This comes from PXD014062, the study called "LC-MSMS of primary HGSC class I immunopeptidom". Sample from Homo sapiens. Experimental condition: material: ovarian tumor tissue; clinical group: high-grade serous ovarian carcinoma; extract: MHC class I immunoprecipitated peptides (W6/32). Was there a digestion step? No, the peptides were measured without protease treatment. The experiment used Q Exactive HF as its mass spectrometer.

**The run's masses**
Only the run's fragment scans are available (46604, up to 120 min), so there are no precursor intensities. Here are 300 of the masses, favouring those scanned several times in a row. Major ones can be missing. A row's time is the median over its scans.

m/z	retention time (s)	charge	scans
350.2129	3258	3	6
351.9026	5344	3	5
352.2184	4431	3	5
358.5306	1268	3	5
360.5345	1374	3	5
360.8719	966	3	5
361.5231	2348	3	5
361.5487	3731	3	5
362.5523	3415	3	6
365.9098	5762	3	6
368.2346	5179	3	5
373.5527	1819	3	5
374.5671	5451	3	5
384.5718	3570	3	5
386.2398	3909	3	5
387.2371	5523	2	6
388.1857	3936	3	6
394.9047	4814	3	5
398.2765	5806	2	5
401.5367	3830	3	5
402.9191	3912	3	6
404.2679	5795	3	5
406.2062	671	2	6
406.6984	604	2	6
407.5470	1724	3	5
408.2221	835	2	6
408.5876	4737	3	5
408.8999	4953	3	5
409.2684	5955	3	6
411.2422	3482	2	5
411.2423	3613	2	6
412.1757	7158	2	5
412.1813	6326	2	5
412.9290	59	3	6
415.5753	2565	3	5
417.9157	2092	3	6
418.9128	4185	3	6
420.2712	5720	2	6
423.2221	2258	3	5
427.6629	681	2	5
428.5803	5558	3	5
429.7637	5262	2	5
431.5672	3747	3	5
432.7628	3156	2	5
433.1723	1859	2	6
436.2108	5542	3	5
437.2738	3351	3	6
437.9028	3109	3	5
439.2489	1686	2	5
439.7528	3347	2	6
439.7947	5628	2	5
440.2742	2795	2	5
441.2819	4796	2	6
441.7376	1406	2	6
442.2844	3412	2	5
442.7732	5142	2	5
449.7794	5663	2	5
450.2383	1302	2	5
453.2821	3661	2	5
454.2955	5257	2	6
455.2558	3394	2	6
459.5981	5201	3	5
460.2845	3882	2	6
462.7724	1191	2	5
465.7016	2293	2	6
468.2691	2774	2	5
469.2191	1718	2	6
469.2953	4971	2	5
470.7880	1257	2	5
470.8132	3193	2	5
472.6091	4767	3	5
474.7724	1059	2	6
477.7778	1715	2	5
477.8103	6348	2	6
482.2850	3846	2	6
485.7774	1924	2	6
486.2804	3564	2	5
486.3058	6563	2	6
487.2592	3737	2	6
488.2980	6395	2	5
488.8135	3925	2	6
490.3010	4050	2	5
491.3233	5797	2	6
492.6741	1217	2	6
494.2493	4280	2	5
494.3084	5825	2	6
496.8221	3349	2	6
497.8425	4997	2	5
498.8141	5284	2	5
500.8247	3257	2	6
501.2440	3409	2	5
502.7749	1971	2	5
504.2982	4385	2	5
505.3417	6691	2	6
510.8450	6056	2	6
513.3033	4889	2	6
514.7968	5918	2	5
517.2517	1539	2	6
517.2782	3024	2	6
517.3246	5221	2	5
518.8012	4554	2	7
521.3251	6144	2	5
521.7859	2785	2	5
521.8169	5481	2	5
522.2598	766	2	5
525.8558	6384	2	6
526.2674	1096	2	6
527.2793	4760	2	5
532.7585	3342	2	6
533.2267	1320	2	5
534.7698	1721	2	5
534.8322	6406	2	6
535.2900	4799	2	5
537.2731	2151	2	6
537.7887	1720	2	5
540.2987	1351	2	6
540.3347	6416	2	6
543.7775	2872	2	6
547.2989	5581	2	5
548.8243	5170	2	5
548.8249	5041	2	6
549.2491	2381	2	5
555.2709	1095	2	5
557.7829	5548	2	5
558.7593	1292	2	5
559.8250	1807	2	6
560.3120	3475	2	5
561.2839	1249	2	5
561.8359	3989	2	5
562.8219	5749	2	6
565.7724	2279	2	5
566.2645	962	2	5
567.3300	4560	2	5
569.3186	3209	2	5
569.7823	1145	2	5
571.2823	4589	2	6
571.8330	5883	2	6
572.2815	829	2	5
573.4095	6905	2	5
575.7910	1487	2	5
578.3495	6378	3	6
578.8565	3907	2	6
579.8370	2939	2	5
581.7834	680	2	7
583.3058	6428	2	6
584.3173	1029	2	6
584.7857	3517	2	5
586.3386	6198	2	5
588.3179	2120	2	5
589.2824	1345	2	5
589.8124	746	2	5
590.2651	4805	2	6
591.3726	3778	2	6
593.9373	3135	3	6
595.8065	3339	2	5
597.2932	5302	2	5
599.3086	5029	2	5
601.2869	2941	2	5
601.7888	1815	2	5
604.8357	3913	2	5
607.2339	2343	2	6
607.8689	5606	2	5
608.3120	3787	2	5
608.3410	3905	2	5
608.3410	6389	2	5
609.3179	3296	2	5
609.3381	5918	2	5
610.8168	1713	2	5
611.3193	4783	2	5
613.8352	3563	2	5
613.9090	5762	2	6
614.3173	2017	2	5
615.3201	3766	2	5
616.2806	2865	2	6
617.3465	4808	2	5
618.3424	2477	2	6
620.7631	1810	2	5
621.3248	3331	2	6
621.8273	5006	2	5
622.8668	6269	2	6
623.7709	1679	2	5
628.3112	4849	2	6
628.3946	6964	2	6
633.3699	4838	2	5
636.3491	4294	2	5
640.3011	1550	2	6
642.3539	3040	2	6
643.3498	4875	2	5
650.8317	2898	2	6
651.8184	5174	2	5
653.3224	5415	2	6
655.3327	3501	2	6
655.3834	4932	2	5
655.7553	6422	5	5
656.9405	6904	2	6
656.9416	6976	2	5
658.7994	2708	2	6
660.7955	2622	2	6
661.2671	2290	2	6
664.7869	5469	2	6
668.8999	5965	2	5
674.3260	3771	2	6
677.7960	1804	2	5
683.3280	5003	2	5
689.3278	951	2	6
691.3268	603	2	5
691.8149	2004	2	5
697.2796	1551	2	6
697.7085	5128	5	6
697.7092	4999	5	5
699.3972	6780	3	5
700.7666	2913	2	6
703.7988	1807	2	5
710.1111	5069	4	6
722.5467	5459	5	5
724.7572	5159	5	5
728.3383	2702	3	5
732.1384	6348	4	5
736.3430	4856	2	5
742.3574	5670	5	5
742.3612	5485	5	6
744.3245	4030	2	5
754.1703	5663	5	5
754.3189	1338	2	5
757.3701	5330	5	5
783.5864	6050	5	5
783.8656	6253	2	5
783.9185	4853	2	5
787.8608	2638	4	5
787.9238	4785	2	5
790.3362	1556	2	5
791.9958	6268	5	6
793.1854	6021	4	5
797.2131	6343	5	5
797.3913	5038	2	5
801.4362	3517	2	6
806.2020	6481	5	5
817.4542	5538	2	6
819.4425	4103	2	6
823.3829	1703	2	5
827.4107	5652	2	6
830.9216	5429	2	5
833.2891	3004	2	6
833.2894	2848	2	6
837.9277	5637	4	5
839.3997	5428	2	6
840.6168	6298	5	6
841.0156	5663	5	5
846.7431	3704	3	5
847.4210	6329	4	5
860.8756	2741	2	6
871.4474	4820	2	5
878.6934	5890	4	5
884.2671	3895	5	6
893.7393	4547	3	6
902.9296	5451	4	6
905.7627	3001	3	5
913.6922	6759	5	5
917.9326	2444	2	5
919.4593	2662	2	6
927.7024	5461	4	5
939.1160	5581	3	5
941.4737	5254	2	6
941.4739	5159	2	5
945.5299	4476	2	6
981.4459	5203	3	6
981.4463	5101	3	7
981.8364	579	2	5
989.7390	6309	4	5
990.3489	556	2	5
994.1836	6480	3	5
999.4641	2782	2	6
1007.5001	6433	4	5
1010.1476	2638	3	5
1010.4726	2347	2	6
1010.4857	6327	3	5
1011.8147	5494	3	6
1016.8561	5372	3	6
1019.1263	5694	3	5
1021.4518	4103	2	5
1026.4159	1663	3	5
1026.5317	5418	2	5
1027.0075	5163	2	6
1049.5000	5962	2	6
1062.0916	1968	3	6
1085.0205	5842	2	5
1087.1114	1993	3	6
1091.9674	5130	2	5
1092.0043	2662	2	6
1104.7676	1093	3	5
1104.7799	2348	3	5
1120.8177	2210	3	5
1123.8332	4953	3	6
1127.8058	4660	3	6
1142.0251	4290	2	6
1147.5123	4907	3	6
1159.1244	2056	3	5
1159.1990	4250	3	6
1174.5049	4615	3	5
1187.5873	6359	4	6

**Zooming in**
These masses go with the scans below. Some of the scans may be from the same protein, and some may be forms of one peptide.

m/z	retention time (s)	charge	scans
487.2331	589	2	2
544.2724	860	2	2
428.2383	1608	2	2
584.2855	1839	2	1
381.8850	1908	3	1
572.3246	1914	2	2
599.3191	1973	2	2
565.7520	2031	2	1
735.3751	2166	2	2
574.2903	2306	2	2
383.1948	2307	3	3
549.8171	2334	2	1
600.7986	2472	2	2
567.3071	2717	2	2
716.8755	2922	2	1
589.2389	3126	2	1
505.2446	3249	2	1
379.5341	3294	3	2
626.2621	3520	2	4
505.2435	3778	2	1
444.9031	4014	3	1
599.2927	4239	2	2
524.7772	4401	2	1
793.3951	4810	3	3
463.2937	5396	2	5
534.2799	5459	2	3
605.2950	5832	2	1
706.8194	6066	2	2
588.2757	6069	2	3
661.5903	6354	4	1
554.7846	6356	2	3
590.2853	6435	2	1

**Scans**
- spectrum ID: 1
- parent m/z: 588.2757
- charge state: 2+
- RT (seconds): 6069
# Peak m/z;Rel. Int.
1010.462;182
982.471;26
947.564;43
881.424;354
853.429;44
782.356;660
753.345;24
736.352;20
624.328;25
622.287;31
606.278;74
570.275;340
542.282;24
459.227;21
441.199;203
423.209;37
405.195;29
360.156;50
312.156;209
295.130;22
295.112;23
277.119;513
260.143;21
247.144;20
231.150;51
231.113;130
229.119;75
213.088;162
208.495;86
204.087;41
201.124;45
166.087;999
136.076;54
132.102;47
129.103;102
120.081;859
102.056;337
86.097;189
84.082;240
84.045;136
Interpreted peaks:
y1	166.087
immonium F	120.081
b6	782.356
y2-H2O	277.119
b7	881.424
b4	570.275
immonium E	102.056
immonium K-NH3	84.082
PDV internal	312.156
PDVE internal	441.199
b8	1010.462
PD internal	213.088
immonium E-H2O	84.045
VE internal	229.119
y5	606.278
immonium Y	136.076
FPD internal	360.156
VE-CO internal	201.124
a7	853.429
b3	423.209
b3-H2O	405.195
a8	982.471
a4	542.282
y6	753.345
MY internal	295.112
y2	295.130
b2	260.143
FPDV internal	459.227
Peptide matches:
1. KMYFPDVEF	high

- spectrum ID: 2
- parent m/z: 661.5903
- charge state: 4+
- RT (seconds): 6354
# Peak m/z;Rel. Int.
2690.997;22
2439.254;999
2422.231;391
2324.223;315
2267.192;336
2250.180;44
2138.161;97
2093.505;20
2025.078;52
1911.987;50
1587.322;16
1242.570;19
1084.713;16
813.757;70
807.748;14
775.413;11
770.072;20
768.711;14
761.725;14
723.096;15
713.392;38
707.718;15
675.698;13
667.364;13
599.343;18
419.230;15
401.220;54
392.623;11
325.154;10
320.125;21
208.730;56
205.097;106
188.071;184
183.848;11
Interpreted peaks:
b20	2439.254
b20-NH3	2422.231
b18	2267.192
b19	2324.223
y1	205.097
b17	2138.161
b20^3+	813.757
b16	2025.078
b15	1911.987
b18-NH3	2250.180
b17^3+	713.392
y2	320.125
b10^2+	599.343
b16^3+	675.698
b19^3+	775.413
Peptide matches:
1. RRSNVRVITDENWRELLEGDW	fairly high

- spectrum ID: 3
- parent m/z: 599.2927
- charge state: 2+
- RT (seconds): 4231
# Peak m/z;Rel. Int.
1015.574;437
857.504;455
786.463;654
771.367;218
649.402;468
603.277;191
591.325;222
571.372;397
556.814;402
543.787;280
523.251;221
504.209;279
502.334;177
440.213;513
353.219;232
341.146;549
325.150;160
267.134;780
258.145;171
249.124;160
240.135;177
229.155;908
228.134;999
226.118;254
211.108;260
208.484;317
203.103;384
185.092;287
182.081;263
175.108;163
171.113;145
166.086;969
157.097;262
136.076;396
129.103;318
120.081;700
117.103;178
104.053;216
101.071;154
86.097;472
Interpreted peaks:
b2	228.134
y1	166.086
y2	267.134
immonium F	120.081
PQD internal	341.146
PQDV internal	440.213
immonium Y	136.076
YPQD internal	504.209
b2-NH3	211.108
y2-H2O	249.124
immonium Q	101.071
Peptide matches:
1. VQYPQDVTTF	medium

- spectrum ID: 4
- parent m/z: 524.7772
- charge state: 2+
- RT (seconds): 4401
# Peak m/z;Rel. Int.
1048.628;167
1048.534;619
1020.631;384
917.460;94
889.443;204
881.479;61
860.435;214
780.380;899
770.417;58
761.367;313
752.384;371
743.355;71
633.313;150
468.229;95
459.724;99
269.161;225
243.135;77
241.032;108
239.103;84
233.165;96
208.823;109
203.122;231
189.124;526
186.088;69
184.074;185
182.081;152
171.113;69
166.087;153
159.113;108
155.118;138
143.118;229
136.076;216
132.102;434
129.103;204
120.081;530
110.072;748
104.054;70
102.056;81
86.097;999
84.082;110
Interpreted peaks:
immonium L/I	86.097
y2	189.124
y1	132.102
b7	761.367
immonium Y	136.076
b8	860.435
immonium K-NH3	84.082
b9	917.460
b7-H2O	743.355
immonium M	104.054
y2-H2O	171.113
Peptide matches:
1. KPYGPMSVGL	fairly high

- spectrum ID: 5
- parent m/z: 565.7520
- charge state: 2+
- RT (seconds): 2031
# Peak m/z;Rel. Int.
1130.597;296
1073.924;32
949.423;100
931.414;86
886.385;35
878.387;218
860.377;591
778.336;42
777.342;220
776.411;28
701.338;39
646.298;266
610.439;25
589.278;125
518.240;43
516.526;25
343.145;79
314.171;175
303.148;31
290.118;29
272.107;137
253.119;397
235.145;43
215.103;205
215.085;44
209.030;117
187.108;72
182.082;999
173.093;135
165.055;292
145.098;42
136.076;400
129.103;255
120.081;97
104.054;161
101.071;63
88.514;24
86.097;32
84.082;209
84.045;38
Interpreted peaks:
y1	182.082
b9-H2O	860.377
immonium Y	136.076
y2	253.119
b7	646.298
b8	777.342
b9	878.387
immonium K-NH3	84.082
immonium M	104.054
GMT-H2O internal	272.107
TA internal	173.093
b6	589.278
b10	949.423
b10-H2O	931.414
immonium Q	101.071
b2-NH3	215.085
b5	518.240
TA-CO internal	145.098
immonium Q-NH3	84.045
b3	303.148
GMT internal	290.118
Peptide matches:
1. KCASQAGMTAY	high

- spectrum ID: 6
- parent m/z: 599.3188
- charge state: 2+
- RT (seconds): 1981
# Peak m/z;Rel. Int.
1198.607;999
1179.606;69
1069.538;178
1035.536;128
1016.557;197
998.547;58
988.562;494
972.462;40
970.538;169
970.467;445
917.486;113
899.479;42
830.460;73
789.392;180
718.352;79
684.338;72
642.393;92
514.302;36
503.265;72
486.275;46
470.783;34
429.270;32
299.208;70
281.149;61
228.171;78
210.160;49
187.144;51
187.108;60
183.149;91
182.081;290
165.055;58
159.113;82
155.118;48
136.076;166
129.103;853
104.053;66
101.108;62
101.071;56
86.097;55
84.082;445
Interpreted peaks:
a10	988.562
y9	970.467
immonium K-NH3	84.082
y1	182.081
b10	1016.557
y10	1069.538
immonium Y	136.076
b9	917.486
b6	642.393
b2	228.171
b8	830.460
y6	684.338
b3	299.208
immonium M	104.053
a1	101.108
y2	281.149
b10-H2O	998.547
immonium Q	101.071
b2-H2O	210.160
b9-H2O	899.479
b5	514.302
Peptide matches:
1. KVASQKGMSVY	high

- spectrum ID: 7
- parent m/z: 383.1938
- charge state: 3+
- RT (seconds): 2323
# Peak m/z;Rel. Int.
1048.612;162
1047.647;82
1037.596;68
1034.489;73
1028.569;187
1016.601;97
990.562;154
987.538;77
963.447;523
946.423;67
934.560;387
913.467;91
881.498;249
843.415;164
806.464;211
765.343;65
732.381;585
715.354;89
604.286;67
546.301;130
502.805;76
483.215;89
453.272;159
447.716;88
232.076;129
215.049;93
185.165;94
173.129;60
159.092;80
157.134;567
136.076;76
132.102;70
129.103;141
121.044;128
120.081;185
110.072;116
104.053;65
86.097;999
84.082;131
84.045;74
Interpreted peaks:
immonium L/I	86.097
y5	732.381
a2	157.134
y7	963.447
y6-NH3	843.415
y1-H2O	129.103
immonium K-NH3	84.082
y4	546.301
CQ internal	232.076
y5-NH3	715.354
immonium W	159.092
immonium E-H2O	84.045
y7-NH3	946.423
Peptide matches:
1. AICQWERNK	fairly high

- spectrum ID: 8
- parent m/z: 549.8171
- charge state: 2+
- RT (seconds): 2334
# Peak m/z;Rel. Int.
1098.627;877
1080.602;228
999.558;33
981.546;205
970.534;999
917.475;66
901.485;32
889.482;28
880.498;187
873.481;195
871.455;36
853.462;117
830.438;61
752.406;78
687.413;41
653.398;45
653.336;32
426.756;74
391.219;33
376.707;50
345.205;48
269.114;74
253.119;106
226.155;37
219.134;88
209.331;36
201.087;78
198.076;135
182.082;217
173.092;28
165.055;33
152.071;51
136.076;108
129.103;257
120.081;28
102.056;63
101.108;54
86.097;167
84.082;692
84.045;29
Interpreted peaks:
y9	970.534
p	1098.627
immonium K-NH3	84.082
b9	981.546
y8	873.481
b8	880.498
y2	219.134
a1	101.108
y6	687.413
b2	226.155
b7^2+	391.219
PADRVN internal	653.336
Peptide matches:
1. KPADRVNVTV	high

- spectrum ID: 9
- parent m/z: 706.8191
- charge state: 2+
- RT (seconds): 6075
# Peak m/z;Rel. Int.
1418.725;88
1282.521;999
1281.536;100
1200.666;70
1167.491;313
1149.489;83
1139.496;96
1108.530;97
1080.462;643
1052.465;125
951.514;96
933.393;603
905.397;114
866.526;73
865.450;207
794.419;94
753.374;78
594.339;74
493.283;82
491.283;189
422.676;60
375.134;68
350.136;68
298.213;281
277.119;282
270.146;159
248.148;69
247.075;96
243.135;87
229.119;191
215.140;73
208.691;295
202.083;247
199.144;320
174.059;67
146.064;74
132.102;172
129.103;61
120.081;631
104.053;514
Interpreted peaks:
b9	1080.462
immonium F	120.081
b8	933.393
immonium M	104.053
b10	1167.491
SN internal	202.083
y8	865.450
y2-NH3	229.119
y1	132.102
a9	1052.465
a8	905.397
b11	1281.536
y10	1108.530
MD internal	247.075
a10	1139.496
y7	794.419
b10-H2O	1149.489
a1	146.064
MDQ internal	375.134
b1	174.059
b7-H2O^2+	422.676
Peptide matches:
1. (ac)-MMDQARSAFSNL	high

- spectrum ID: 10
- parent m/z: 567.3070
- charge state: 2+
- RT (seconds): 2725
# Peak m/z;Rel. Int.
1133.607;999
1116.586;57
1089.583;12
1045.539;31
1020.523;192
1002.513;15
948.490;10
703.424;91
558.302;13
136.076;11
Interpreted peaks:
p	1133.607
y6	703.424
y9-NH3	1045.539
b9	1002.513
p-H2O^2+	558.302
y8-NH3	948.490
Peptide matches:
1. APFDRRATSL	low

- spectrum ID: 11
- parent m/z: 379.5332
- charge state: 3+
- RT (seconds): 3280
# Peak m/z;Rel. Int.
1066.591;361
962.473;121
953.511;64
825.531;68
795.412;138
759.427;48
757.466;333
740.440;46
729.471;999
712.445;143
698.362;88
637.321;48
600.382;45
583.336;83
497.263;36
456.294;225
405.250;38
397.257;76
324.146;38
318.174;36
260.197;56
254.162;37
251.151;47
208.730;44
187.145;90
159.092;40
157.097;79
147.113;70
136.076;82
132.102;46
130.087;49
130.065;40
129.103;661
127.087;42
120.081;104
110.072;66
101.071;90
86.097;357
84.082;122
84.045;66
Interpreted peaks:
a2	129.103
immonium L/I	86.097
y6	795.412
immonium K-NH3	84.082
immonium Q	101.071
y5	698.362
y4	583.336
b2	157.097
y3	397.257
y1	147.113
immonium Q-NH3	84.045
immonium H	110.072
y2	260.197
y1-NH3	130.087
immonium W	159.092
Peptide matches:
1. GVQGPDWHLK	high

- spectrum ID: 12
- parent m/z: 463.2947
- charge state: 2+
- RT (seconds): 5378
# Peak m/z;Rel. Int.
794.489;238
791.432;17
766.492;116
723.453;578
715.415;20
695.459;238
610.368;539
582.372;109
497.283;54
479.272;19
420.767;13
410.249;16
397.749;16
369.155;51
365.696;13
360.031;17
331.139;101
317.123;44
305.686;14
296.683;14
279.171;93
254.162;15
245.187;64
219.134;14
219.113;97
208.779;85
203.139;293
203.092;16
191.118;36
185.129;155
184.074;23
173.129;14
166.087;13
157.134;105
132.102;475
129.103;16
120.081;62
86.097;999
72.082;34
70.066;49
Interpreted peaks:
immonium L/I	86.097
b7	723.453
b6	610.368
y1	132.102
y2	203.139
b8	794.489
a7	695.459
y2-H2O	185.129
a8	766.492
a6	582.372
b5	497.283
immonium P	70.066
immonium V	72.082
b5-H2O	479.272
b8^2+	397.749
b4	410.249
b2	254.162
b6^2+	305.686
b6-H2O^2+	296.683
Peptide matches:
1. RPGVSILAL	high

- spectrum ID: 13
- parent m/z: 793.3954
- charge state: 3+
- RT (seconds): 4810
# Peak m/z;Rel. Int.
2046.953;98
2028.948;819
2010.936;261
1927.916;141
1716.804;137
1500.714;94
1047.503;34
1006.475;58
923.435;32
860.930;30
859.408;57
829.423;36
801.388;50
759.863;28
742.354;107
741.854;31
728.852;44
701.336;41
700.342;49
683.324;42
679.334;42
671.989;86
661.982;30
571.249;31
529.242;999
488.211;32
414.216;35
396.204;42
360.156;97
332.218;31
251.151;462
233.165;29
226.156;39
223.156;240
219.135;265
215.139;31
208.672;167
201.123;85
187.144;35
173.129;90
Interpreted peaks:
b4	529.242
b17-H2O	2028.948
b2	251.151
y2	219.135
a2	223.156
b16-H2O	1927.916
b14	1716.804
b17	2046.953
PFD internal	360.156
y2-H2O	201.123
b13^2+	801.388
b3-H2O	396.204
b11^2+	679.334
PK internal	226.156
TI-CO internal	187.144
b3	414.216
PFDQ internal	488.211
y3	332.218
TI internal	215.139
Peptide matches:
1. HLYDPKMQTDKPFDQTTISL	fairly high

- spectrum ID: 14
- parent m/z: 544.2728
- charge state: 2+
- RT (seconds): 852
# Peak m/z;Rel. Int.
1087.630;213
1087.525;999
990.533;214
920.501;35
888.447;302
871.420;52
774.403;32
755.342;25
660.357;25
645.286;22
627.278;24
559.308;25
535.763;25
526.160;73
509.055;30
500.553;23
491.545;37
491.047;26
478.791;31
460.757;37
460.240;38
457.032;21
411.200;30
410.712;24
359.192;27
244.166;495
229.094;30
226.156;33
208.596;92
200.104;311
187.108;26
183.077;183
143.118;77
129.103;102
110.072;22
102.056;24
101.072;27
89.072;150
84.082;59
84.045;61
Interpreted peaks:
y2	244.166
b2	200.104
y8	888.447
b2-NH3	183.077
y1-H2O	129.103
immonium Q-NH3	84.045
immonium K-NH3	84.082
y8-NH3	871.420
y4	460.240
y2-H2O	226.156
y7	774.403
y3	359.192
immonium Q	101.072
y5	559.308
y6	660.357
p-NH3^2+	535.763
Peptide matches:
1. AQNNTVTDPK	high

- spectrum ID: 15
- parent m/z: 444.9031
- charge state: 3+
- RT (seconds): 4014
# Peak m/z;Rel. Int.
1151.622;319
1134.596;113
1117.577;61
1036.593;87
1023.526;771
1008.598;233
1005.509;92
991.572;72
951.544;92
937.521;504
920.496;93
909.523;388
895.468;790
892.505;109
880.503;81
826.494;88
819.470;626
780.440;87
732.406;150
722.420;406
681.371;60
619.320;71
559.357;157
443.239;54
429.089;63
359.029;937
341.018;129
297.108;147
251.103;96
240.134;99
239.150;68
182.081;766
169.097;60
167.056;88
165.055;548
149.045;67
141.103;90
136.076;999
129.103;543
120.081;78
Interpreted peaks:
immonium Y	136.076
y7-H2O	895.468
y1	182.081
b7	937.521
b9	1151.622
a8	1008.598
y2	297.108
b9-NH3	1134.596
b2-NH3	240.134
b7-NH3	920.496
b8	1036.593
immonium F	120.081
b2-H2O	239.150
Peptide matches:
1. KQYIRTFVDY	fairly high

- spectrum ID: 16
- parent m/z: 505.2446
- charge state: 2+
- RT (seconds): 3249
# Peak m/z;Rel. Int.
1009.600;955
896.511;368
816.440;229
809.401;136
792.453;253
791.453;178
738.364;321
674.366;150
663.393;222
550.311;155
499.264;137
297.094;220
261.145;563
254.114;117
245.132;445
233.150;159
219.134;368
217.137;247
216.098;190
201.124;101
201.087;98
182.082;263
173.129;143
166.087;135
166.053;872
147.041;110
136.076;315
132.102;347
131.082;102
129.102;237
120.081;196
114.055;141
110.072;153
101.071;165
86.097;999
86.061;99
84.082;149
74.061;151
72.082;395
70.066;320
Interpreted peaks:
immonium L/I	86.097
y1	166.053
y6	738.364
y2	297.094
immonium T	74.061
y6-CH4SO	674.366
b1	114.055
b5	499.264
y7	809.401
b3-H2O	254.114
a1	86.061
b2	201.087
Peptide matches:
1. (ac)-ASAARLTMM(ox)	high

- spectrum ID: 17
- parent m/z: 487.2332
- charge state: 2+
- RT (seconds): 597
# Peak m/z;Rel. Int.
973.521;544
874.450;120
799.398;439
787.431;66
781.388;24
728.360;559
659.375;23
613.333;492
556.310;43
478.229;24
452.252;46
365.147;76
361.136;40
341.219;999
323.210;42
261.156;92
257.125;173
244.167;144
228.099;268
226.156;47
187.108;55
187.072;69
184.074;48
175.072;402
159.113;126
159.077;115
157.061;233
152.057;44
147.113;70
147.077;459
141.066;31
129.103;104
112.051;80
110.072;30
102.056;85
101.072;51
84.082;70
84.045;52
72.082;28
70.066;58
Interpreted peaks:
y3	341.219
y7	728.360
y6	613.333
a2	147.077
y8	799.398
b2	175.072
b3-H2O	228.099
b2-H2O	157.061
y2	244.167
SA internal	159.077
y1-H2O	129.103
immonium K-NH3	84.082
y1	147.113
AD internal	187.072
immonium P	70.066
immonium Q-NH3	84.045
immonium Q	101.072
y2-H2O	226.156
y4-NH3	452.252
y5	556.310
y3-H2O	323.210
b4	361.136
SA-H2O internal	141.066
p-H2O^2+	478.229
y8-H2O	781.388
Peptide matches:
1. SSADGSQPPK	high

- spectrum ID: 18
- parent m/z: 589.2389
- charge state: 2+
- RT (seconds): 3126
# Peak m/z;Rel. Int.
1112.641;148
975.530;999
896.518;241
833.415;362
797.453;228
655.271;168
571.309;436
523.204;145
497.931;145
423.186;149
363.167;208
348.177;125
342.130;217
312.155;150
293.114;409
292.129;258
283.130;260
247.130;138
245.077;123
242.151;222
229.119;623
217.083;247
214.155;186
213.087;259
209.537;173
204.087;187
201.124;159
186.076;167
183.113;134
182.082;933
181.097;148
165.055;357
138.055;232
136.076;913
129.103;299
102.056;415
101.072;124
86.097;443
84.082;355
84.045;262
Interpreted peaks:
y1	182.082
immonium Y	136.076
immonium E	102.056
y2-H2O	293.114
immonium E-H2O	84.045
b2	292.129
PDE internal	342.130
b3	363.167
b5	655.271
y4	523.204
immonium Q	101.072
Peptide matches:
1. YQAEYPDEY	high

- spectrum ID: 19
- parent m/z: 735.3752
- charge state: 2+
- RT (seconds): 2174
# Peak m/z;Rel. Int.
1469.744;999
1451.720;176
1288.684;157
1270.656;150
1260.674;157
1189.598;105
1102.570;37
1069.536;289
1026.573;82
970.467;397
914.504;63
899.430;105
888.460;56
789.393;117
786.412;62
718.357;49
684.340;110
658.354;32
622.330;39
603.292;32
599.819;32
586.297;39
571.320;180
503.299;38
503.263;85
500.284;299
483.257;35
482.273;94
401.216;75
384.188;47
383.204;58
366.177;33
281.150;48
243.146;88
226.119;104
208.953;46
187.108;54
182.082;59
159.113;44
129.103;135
Against scan 6, the neutral mass is about 272.11 Da heavier. The peaks in common include scan 6's y1, y2, y6, y9 and y10. Moved by the same mass: that scan's b2 to 500.284 (b5 here), b3 to 571.320 (b6 here), b5 to 786.412 (b8 here), b6 to 914.504 (b9 here), b8 to 1102.570 (b11 here).
Interpreted peaks:
p	1469.744
y9	970.467
b5	500.284
y10	1069.536
b6	571.320
b13-H2O	1270.656
y6	684.340
y8	899.430
b12	1189.598
b5-H2O	482.273
NK internal	243.146
b4	401.216
b9	914.504
b8	786.412
y1	182.082
b4-H2O	383.204
SV internal	187.108
y2	281.150
b4-NH3	384.188
SV-CO internal	159.113
b12-H2O^2+	586.297
b11	1102.570
b5-NH3	483.257
b7	658.354
Peptide matches:
1. GTNKVASQKGMSVY	high

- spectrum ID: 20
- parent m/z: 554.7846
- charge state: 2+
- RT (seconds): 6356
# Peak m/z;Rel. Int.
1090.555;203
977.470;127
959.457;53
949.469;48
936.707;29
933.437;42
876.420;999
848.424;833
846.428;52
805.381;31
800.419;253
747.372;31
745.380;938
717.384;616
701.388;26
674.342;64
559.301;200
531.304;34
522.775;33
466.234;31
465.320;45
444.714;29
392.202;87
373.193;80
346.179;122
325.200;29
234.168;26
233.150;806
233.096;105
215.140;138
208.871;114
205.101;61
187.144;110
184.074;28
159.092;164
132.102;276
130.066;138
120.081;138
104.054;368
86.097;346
Interpreted peaks:
b7	876.420
b6	745.380
a7	848.424
y2	233.150
a6	717.384
immonium M	104.054
immonium L/I	86.097
y1	132.102
b5	559.301
immonium W	159.092
immonium F	120.081
y2-H2O	215.140
b8	977.470
y3-H2O	346.179
MT internal	233.096
b6^2+	373.193
PRSFW internal	674.342
MT-CO internal	205.101
b8-H2O	959.457
a8	949.469
a5	531.304
PRSFWM internal	805.381
b3	325.200
Peptide matches:
1. APRSFWMTL	high

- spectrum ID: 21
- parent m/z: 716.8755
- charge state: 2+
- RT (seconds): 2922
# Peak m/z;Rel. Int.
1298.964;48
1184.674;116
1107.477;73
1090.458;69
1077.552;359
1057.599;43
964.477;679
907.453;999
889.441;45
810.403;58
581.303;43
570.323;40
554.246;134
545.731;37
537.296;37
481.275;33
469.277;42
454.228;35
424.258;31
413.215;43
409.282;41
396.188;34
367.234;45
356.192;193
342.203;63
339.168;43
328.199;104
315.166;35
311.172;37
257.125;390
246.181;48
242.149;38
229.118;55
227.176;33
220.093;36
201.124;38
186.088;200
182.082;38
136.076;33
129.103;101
Interpreted peaks:
y9	907.453
y10	964.477
b3	257.125
y11	1077.552
b2	186.088
b4	356.192
a4	328.199
y8	810.403
VIGP internal	367.234
y9-H2O	889.441
b4-NH3	339.168
b5	469.277
y1	182.082
y9^2+	454.228
PPGSG internal	396.188
immonium Y	136.076
Peptide matches:
1. GQAVIGPPGSGKTTY	high

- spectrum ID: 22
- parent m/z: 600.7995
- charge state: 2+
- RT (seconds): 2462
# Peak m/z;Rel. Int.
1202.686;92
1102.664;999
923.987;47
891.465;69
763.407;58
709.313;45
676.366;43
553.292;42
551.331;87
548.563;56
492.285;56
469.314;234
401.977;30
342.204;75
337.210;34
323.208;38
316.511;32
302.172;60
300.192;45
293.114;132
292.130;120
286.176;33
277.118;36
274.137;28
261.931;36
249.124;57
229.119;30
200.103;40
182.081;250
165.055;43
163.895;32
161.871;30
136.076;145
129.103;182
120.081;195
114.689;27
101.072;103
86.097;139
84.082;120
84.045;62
Interpreted peaks:
y1	182.081
immonium Y	136.076
immonium L/I	86.097
y2-NH3	293.114
y2-H2O	292.130
immonium K-NH3	84.082
immonium Q	101.072
b8	891.465
immonium Q-NH3	84.045
b7	763.407
b4	492.285
y6	709.313
b6	676.366
Peptide matches:
1. KLYSPSSQQY	high

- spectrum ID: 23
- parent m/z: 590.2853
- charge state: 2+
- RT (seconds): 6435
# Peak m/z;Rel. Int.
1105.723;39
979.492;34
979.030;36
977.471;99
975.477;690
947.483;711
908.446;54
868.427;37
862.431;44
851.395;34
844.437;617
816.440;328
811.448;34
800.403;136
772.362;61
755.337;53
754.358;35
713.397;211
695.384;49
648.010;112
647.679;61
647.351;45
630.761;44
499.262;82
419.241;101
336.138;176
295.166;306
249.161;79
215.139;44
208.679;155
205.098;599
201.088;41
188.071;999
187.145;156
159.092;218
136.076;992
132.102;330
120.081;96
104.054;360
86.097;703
Compared with scan 16, this peptide measures about 170.08 Da heavier. Shared peaks include that scan's b2 and b5. Shifted by that mass: scan 16's y1 to 336.138 (y2 here), y6 to 908.446 (y7 here), y7 to 979.492 (y8 here).
Interpreted peaks:
a9	947.483
immonium L/I	86.097
b9	975.477
b8	844.437
y1	205.098
immonium M	104.054
a8	816.440
immonium W	159.092
b7	713.397
y2	336.138
LT-CO internal	187.145
b5	499.262
y7	908.446
b7-H2O	695.384
LT internal	215.139
b2	201.088
y8	979.492
Peptide matches:
1. (ac)-ASAARLTMMW	high

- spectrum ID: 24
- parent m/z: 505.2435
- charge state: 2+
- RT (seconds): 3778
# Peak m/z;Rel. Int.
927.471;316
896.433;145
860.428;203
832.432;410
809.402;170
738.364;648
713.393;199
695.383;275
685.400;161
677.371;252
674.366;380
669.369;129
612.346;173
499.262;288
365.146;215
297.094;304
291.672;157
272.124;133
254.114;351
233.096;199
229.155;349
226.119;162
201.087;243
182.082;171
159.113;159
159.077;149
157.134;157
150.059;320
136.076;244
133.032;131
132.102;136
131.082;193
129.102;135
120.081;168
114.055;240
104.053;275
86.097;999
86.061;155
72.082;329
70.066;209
Same precursor as scan 16, but 9 min later. A modification may sit on another residue here, which would move the fragments between the two sites. Recurring here: that scan's b1, b2, b5, y2, y6 and y7.
Interpreted peaks:
immonium L/I	86.097
y6	738.364
a8	832.432
y6-CH4SO	674.366
b3-H2O	254.114
y1	150.059
y2	297.094
b5	499.262
b7-H2O	695.383
immonium M	104.053
b2	201.087
b1	114.055
b8	860.428
y2-CH4SO	233.096
b7	713.393
SA-CO internal	131.082
b6	612.346
y7	809.402
a7	685.400
a1	86.061
SA internal	159.077
y8	896.433
b3	272.124
Peptide matches:
1. (ac)-ASAARLTM(ox)M	high

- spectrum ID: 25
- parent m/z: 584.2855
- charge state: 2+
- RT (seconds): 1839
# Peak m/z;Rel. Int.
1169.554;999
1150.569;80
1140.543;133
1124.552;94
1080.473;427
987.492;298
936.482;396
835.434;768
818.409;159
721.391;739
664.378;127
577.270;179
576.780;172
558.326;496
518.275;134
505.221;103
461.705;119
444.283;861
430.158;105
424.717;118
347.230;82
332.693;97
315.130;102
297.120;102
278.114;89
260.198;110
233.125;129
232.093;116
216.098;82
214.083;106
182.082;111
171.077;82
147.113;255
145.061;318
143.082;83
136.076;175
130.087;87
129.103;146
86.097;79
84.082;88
Interpreted peaks:
y4	444.283
y7	835.434
y6	721.391
y5	558.326
y8	936.482
b2	145.061
y1	147.113
immonium Y	136.076
y7-NH3	818.409
y1-H2O	129.103
b3	232.093
y2	260.198
b3-H2O	214.083
b5-NH3	430.158
b4-H2O	315.130
NY internal	278.114
immonium K-NH3	84.082
y1-NH3	130.087
TN internal	216.098
y3	347.230
immonium L/I	86.097
Peptide matches:
1. SGSTNYNPSLK	high

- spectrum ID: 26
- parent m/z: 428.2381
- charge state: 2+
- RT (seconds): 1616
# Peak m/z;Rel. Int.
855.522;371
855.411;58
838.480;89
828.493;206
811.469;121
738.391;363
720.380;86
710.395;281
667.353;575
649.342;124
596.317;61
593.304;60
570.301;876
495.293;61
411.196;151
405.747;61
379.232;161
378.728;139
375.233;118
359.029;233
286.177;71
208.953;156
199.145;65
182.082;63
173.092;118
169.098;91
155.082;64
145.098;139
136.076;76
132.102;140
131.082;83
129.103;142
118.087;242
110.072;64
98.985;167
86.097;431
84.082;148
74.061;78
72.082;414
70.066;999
Interpreted peaks:
immonium P	70.066
b6	570.301
b7	667.353
immonium V	72.082
b8	738.391
a8	710.395
y1	118.087
b7-H2O	649.342
PA internal	169.098
b8-H2O	720.380
a2	131.082
immonium T	74.061
y3	286.177
PG internal	155.082
Peptide matches:
1. SARTPGPAV	fairly high

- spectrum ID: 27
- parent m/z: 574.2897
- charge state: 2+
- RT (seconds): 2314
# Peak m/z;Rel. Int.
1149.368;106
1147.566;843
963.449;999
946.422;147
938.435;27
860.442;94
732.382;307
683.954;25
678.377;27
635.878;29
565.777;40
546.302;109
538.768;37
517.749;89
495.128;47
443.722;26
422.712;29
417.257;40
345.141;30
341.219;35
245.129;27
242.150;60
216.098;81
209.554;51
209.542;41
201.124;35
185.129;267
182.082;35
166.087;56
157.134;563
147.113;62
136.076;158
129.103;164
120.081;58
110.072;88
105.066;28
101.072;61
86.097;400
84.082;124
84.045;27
Same neutral mass as scan 7, in a different charge state and at about the same time. Recurring here: that scan's y4, y5 and y7.
Interpreted peaks:
y7	963.449
p	1147.566
a2	157.134
immonium L/I	86.097
y5	732.382
b2	185.129
y1-H2O	129.103
y7-NH3	946.422
immonium K-NH3	84.082
y4	546.302
y6	860.442
y1	147.113
immonium Q	101.072
y3	417.257
p-NH3^2+	565.777
y8^2+	538.768
immonium E-H2O	84.045
Peptide matches:
1. AICQWERNK	high

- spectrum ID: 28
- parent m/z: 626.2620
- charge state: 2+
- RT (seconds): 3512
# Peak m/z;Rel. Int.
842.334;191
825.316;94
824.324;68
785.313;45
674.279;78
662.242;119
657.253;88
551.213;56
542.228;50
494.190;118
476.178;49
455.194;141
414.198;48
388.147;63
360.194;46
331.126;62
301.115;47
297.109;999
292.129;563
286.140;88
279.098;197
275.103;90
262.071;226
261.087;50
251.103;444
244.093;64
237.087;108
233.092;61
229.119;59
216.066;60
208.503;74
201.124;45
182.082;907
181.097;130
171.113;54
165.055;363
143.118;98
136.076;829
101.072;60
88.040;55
Interpreted peaks:
y2	297.109
y1	182.082
immonium Y	136.076
b2	292.129
YS internal	251.103
y2-H2O	279.098
b7	842.334
b3	455.194
QYSD internal	494.190
GI-CO internal	143.118
b2-NH3	275.103
b5	657.253
GID internal	286.140
b7-H2O	824.324
DQ internal	244.093
SDQG internal	388.147
SDQ internal	331.126
YS-H2O internal	233.092
immonium Q	101.072
ID internal	229.119
immonium D	88.040
GI internal	171.113
b4	542.228
DQGI internal	414.198
DQG internal	301.115
b6	785.313
ID-CO internal	201.124
Peptide matches:
1. YQYSDQGIDY	high

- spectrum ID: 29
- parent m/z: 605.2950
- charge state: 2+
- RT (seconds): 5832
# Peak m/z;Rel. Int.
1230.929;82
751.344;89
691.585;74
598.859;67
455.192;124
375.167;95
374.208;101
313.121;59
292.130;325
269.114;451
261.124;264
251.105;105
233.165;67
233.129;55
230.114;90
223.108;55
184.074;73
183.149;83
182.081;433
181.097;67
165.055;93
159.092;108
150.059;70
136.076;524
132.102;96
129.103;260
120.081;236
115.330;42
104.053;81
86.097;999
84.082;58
Interpreted peaks:
immonium L/I	86.097
immonium Y	136.076
y2	269.114
y1	182.081
b2	292.130
PY internal	261.124
b3	455.192
y2-H2O	251.105
YLP internal	374.208
PY-CO internal	233.129
Peptide matches:
1. YQYLPYISY	fairly high

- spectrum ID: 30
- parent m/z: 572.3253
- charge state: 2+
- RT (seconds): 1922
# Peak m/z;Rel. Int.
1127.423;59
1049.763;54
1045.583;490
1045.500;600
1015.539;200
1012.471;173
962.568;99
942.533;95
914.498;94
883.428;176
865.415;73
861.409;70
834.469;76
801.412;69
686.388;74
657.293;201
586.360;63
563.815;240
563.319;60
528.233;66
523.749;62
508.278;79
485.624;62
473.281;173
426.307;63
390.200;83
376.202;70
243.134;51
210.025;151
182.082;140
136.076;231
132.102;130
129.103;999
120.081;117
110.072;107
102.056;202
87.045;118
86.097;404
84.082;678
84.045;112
Interpreted peaks:
immonium K-NH3	84.082
immonium L/I	86.097
p-NH3^2+	563.815
immonium Y	136.076
y8	1015.539
y1	182.082
immonium F	120.081
b8	962.568
y7	914.498
y8^2+	508.278
y5	686.388
y6	801.412
b5	586.360
p-H2O^2+	563.319
Peptide matches:
1. KTIDKKTFY	high

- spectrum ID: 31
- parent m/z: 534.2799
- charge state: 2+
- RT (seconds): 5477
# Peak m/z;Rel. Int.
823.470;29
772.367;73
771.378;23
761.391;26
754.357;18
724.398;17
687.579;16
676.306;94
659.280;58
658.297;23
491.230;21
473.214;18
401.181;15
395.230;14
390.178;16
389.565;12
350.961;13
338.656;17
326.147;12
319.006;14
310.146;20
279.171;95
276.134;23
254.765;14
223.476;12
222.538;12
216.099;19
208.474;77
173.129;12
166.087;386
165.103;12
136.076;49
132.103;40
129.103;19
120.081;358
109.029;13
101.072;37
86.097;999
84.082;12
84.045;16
Interpreted peaks:
immonium L/I	86.097
y1	166.087
immonium F	120.081
y2	279.171
b6	676.306
b7-NH3	772.367
b6-NH3	659.280
immonium Q	101.072
b7-H2O	771.378
b2	276.134
b6-H2O	658.297
b4	491.230
NT internal	216.099
b4-H2O	473.214
immonium Q-NH3	84.045
b3	390.178
NTQG internal	401.181
Peptide matches:
1. FQNTQGLIF	high

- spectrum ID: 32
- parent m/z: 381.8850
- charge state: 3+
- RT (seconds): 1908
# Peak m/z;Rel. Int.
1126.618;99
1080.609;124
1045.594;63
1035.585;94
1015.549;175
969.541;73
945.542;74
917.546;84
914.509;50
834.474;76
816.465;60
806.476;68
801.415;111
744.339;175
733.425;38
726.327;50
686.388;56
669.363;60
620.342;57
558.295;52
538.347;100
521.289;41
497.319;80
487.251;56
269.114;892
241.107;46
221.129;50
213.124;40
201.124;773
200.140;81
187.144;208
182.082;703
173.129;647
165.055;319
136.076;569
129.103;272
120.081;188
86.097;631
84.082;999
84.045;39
The same neutral mass as scan 30, in a different charge state and at about the same time. Shared peaks include scan 30's y1, y5, y6, y7 and y8.
Interpreted peaks:
immonium K-NH3	84.082
y1	182.082
immonium L/I	86.097
immonium Y	136.076
immonium F	120.081
y8	1015.549
y6	801.415
b8-NH3	945.542
y5-NH3	669.363
y5	686.388
y4	558.295
y7	914.509
b2-NH3	213.124
Peptide matches:
1. KTIDKKTFY	high

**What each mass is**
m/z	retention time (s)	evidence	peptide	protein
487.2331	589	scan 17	SSADGSQPPK	RBBP5
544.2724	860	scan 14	AQNNTVTDPK	MTMR12
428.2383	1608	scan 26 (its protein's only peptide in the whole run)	SARTPGPAV	COX5A (rests on one peptide)
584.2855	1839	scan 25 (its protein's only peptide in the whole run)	SGSTNYNPSLK	IGHV4-4 (or a close relative) (rests on one peptide)
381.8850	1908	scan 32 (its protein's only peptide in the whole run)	KTIDKKTFY	TAF7 (rests on one peptide)
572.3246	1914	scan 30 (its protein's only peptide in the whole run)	KTIDKKTFY	TAF7 (rests on one peptide)
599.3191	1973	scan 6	KVASQKGMSVY	CNN3
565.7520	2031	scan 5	KCASQAGMTAY	CNN3
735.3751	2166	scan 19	GTNKVASQKGMSVY	CNN3
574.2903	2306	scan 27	AICQWERNK	ABHD2
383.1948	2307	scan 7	AICQWERNK	ABHD2
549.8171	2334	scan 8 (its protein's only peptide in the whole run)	KPADRVNVTV	DDT (or a close relative) (rests on one peptide)
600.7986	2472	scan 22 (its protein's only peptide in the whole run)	KLYSPSSQQY	ELP1 (rests on one peptide)
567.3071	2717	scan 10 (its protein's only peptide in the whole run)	APFDRRATSL (uncertain)	DDB2, if the peptide is right (rests on one peptide)
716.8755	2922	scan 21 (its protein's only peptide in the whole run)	GQAVIGPPGSGKTTY	GPN2 (rests on one peptide)
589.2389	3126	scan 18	YQAEYPDEY	CNN3
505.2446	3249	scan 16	(ac)-ASAARLTMM(ox)	TRIM21
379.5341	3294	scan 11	GVQGPDWHLK	AHNAK
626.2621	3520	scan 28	YQYSDQGIDY	CNN3
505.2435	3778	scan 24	(ac)-ASAARLTM(ox)M	TRIM21
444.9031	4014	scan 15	KQYIRTFVDY	ABHD2
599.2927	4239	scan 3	VQYPQDVTTF (uncertain)	GANAB, if the peptide is right
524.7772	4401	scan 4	KPYGPMSVGL	GANAB
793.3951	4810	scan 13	HLYDPKMQTDKPFDQTTISL	CNN3
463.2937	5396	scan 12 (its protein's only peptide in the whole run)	RPGVSILAL	DDX10 (rests on one peptide)
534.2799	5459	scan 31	FQNTQGLIF	ARF1 (or a close relative)
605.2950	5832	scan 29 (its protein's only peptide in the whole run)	YQYLPYISY	WDR81 (rests on one peptide)
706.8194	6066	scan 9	(ac)-MMDQARSAFSNL	TFRC
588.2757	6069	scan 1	KMYFPDVEF	AHNAK
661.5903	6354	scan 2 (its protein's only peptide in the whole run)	RRSNVRVITDENWRELLEGDW	TMX1 (rests on one peptide)
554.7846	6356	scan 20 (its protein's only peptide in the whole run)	APRSFWMTL	NUP85 (rests on one peptide)
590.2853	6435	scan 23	(ac)-ASAARLTMMW	TRIM21

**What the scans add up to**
- Scans 1 and 11: 2 peptides of Neuroblast differentiation-associated protein AHNAK (AHNAK, Q09666). These scans cover residues 2628-2637 and 5087-5095 of its 5890 residues.
- Scans 5, 6, 13, 18, 19 and 28: 6 peptides of Calponin-3 (CNN3, Q15417). These scans cover residues 172-182, 187-206, 248-261, 300-308 and 320-329 of its 329 residues.
- Scans 7, 15 and 27: 2 peptides of Monoacylglycerol lipase ABHD2 (ABHD2, P08910). These scans cover residues 140-149 and 403-411 of its 425 residues.
- Scans 16, 23 and 24: 2 peptides of E3 ubiquitin-protein ligase TRIM21 (TRIM21, P19474). These scans cover residues 2-11 of its 475 residues.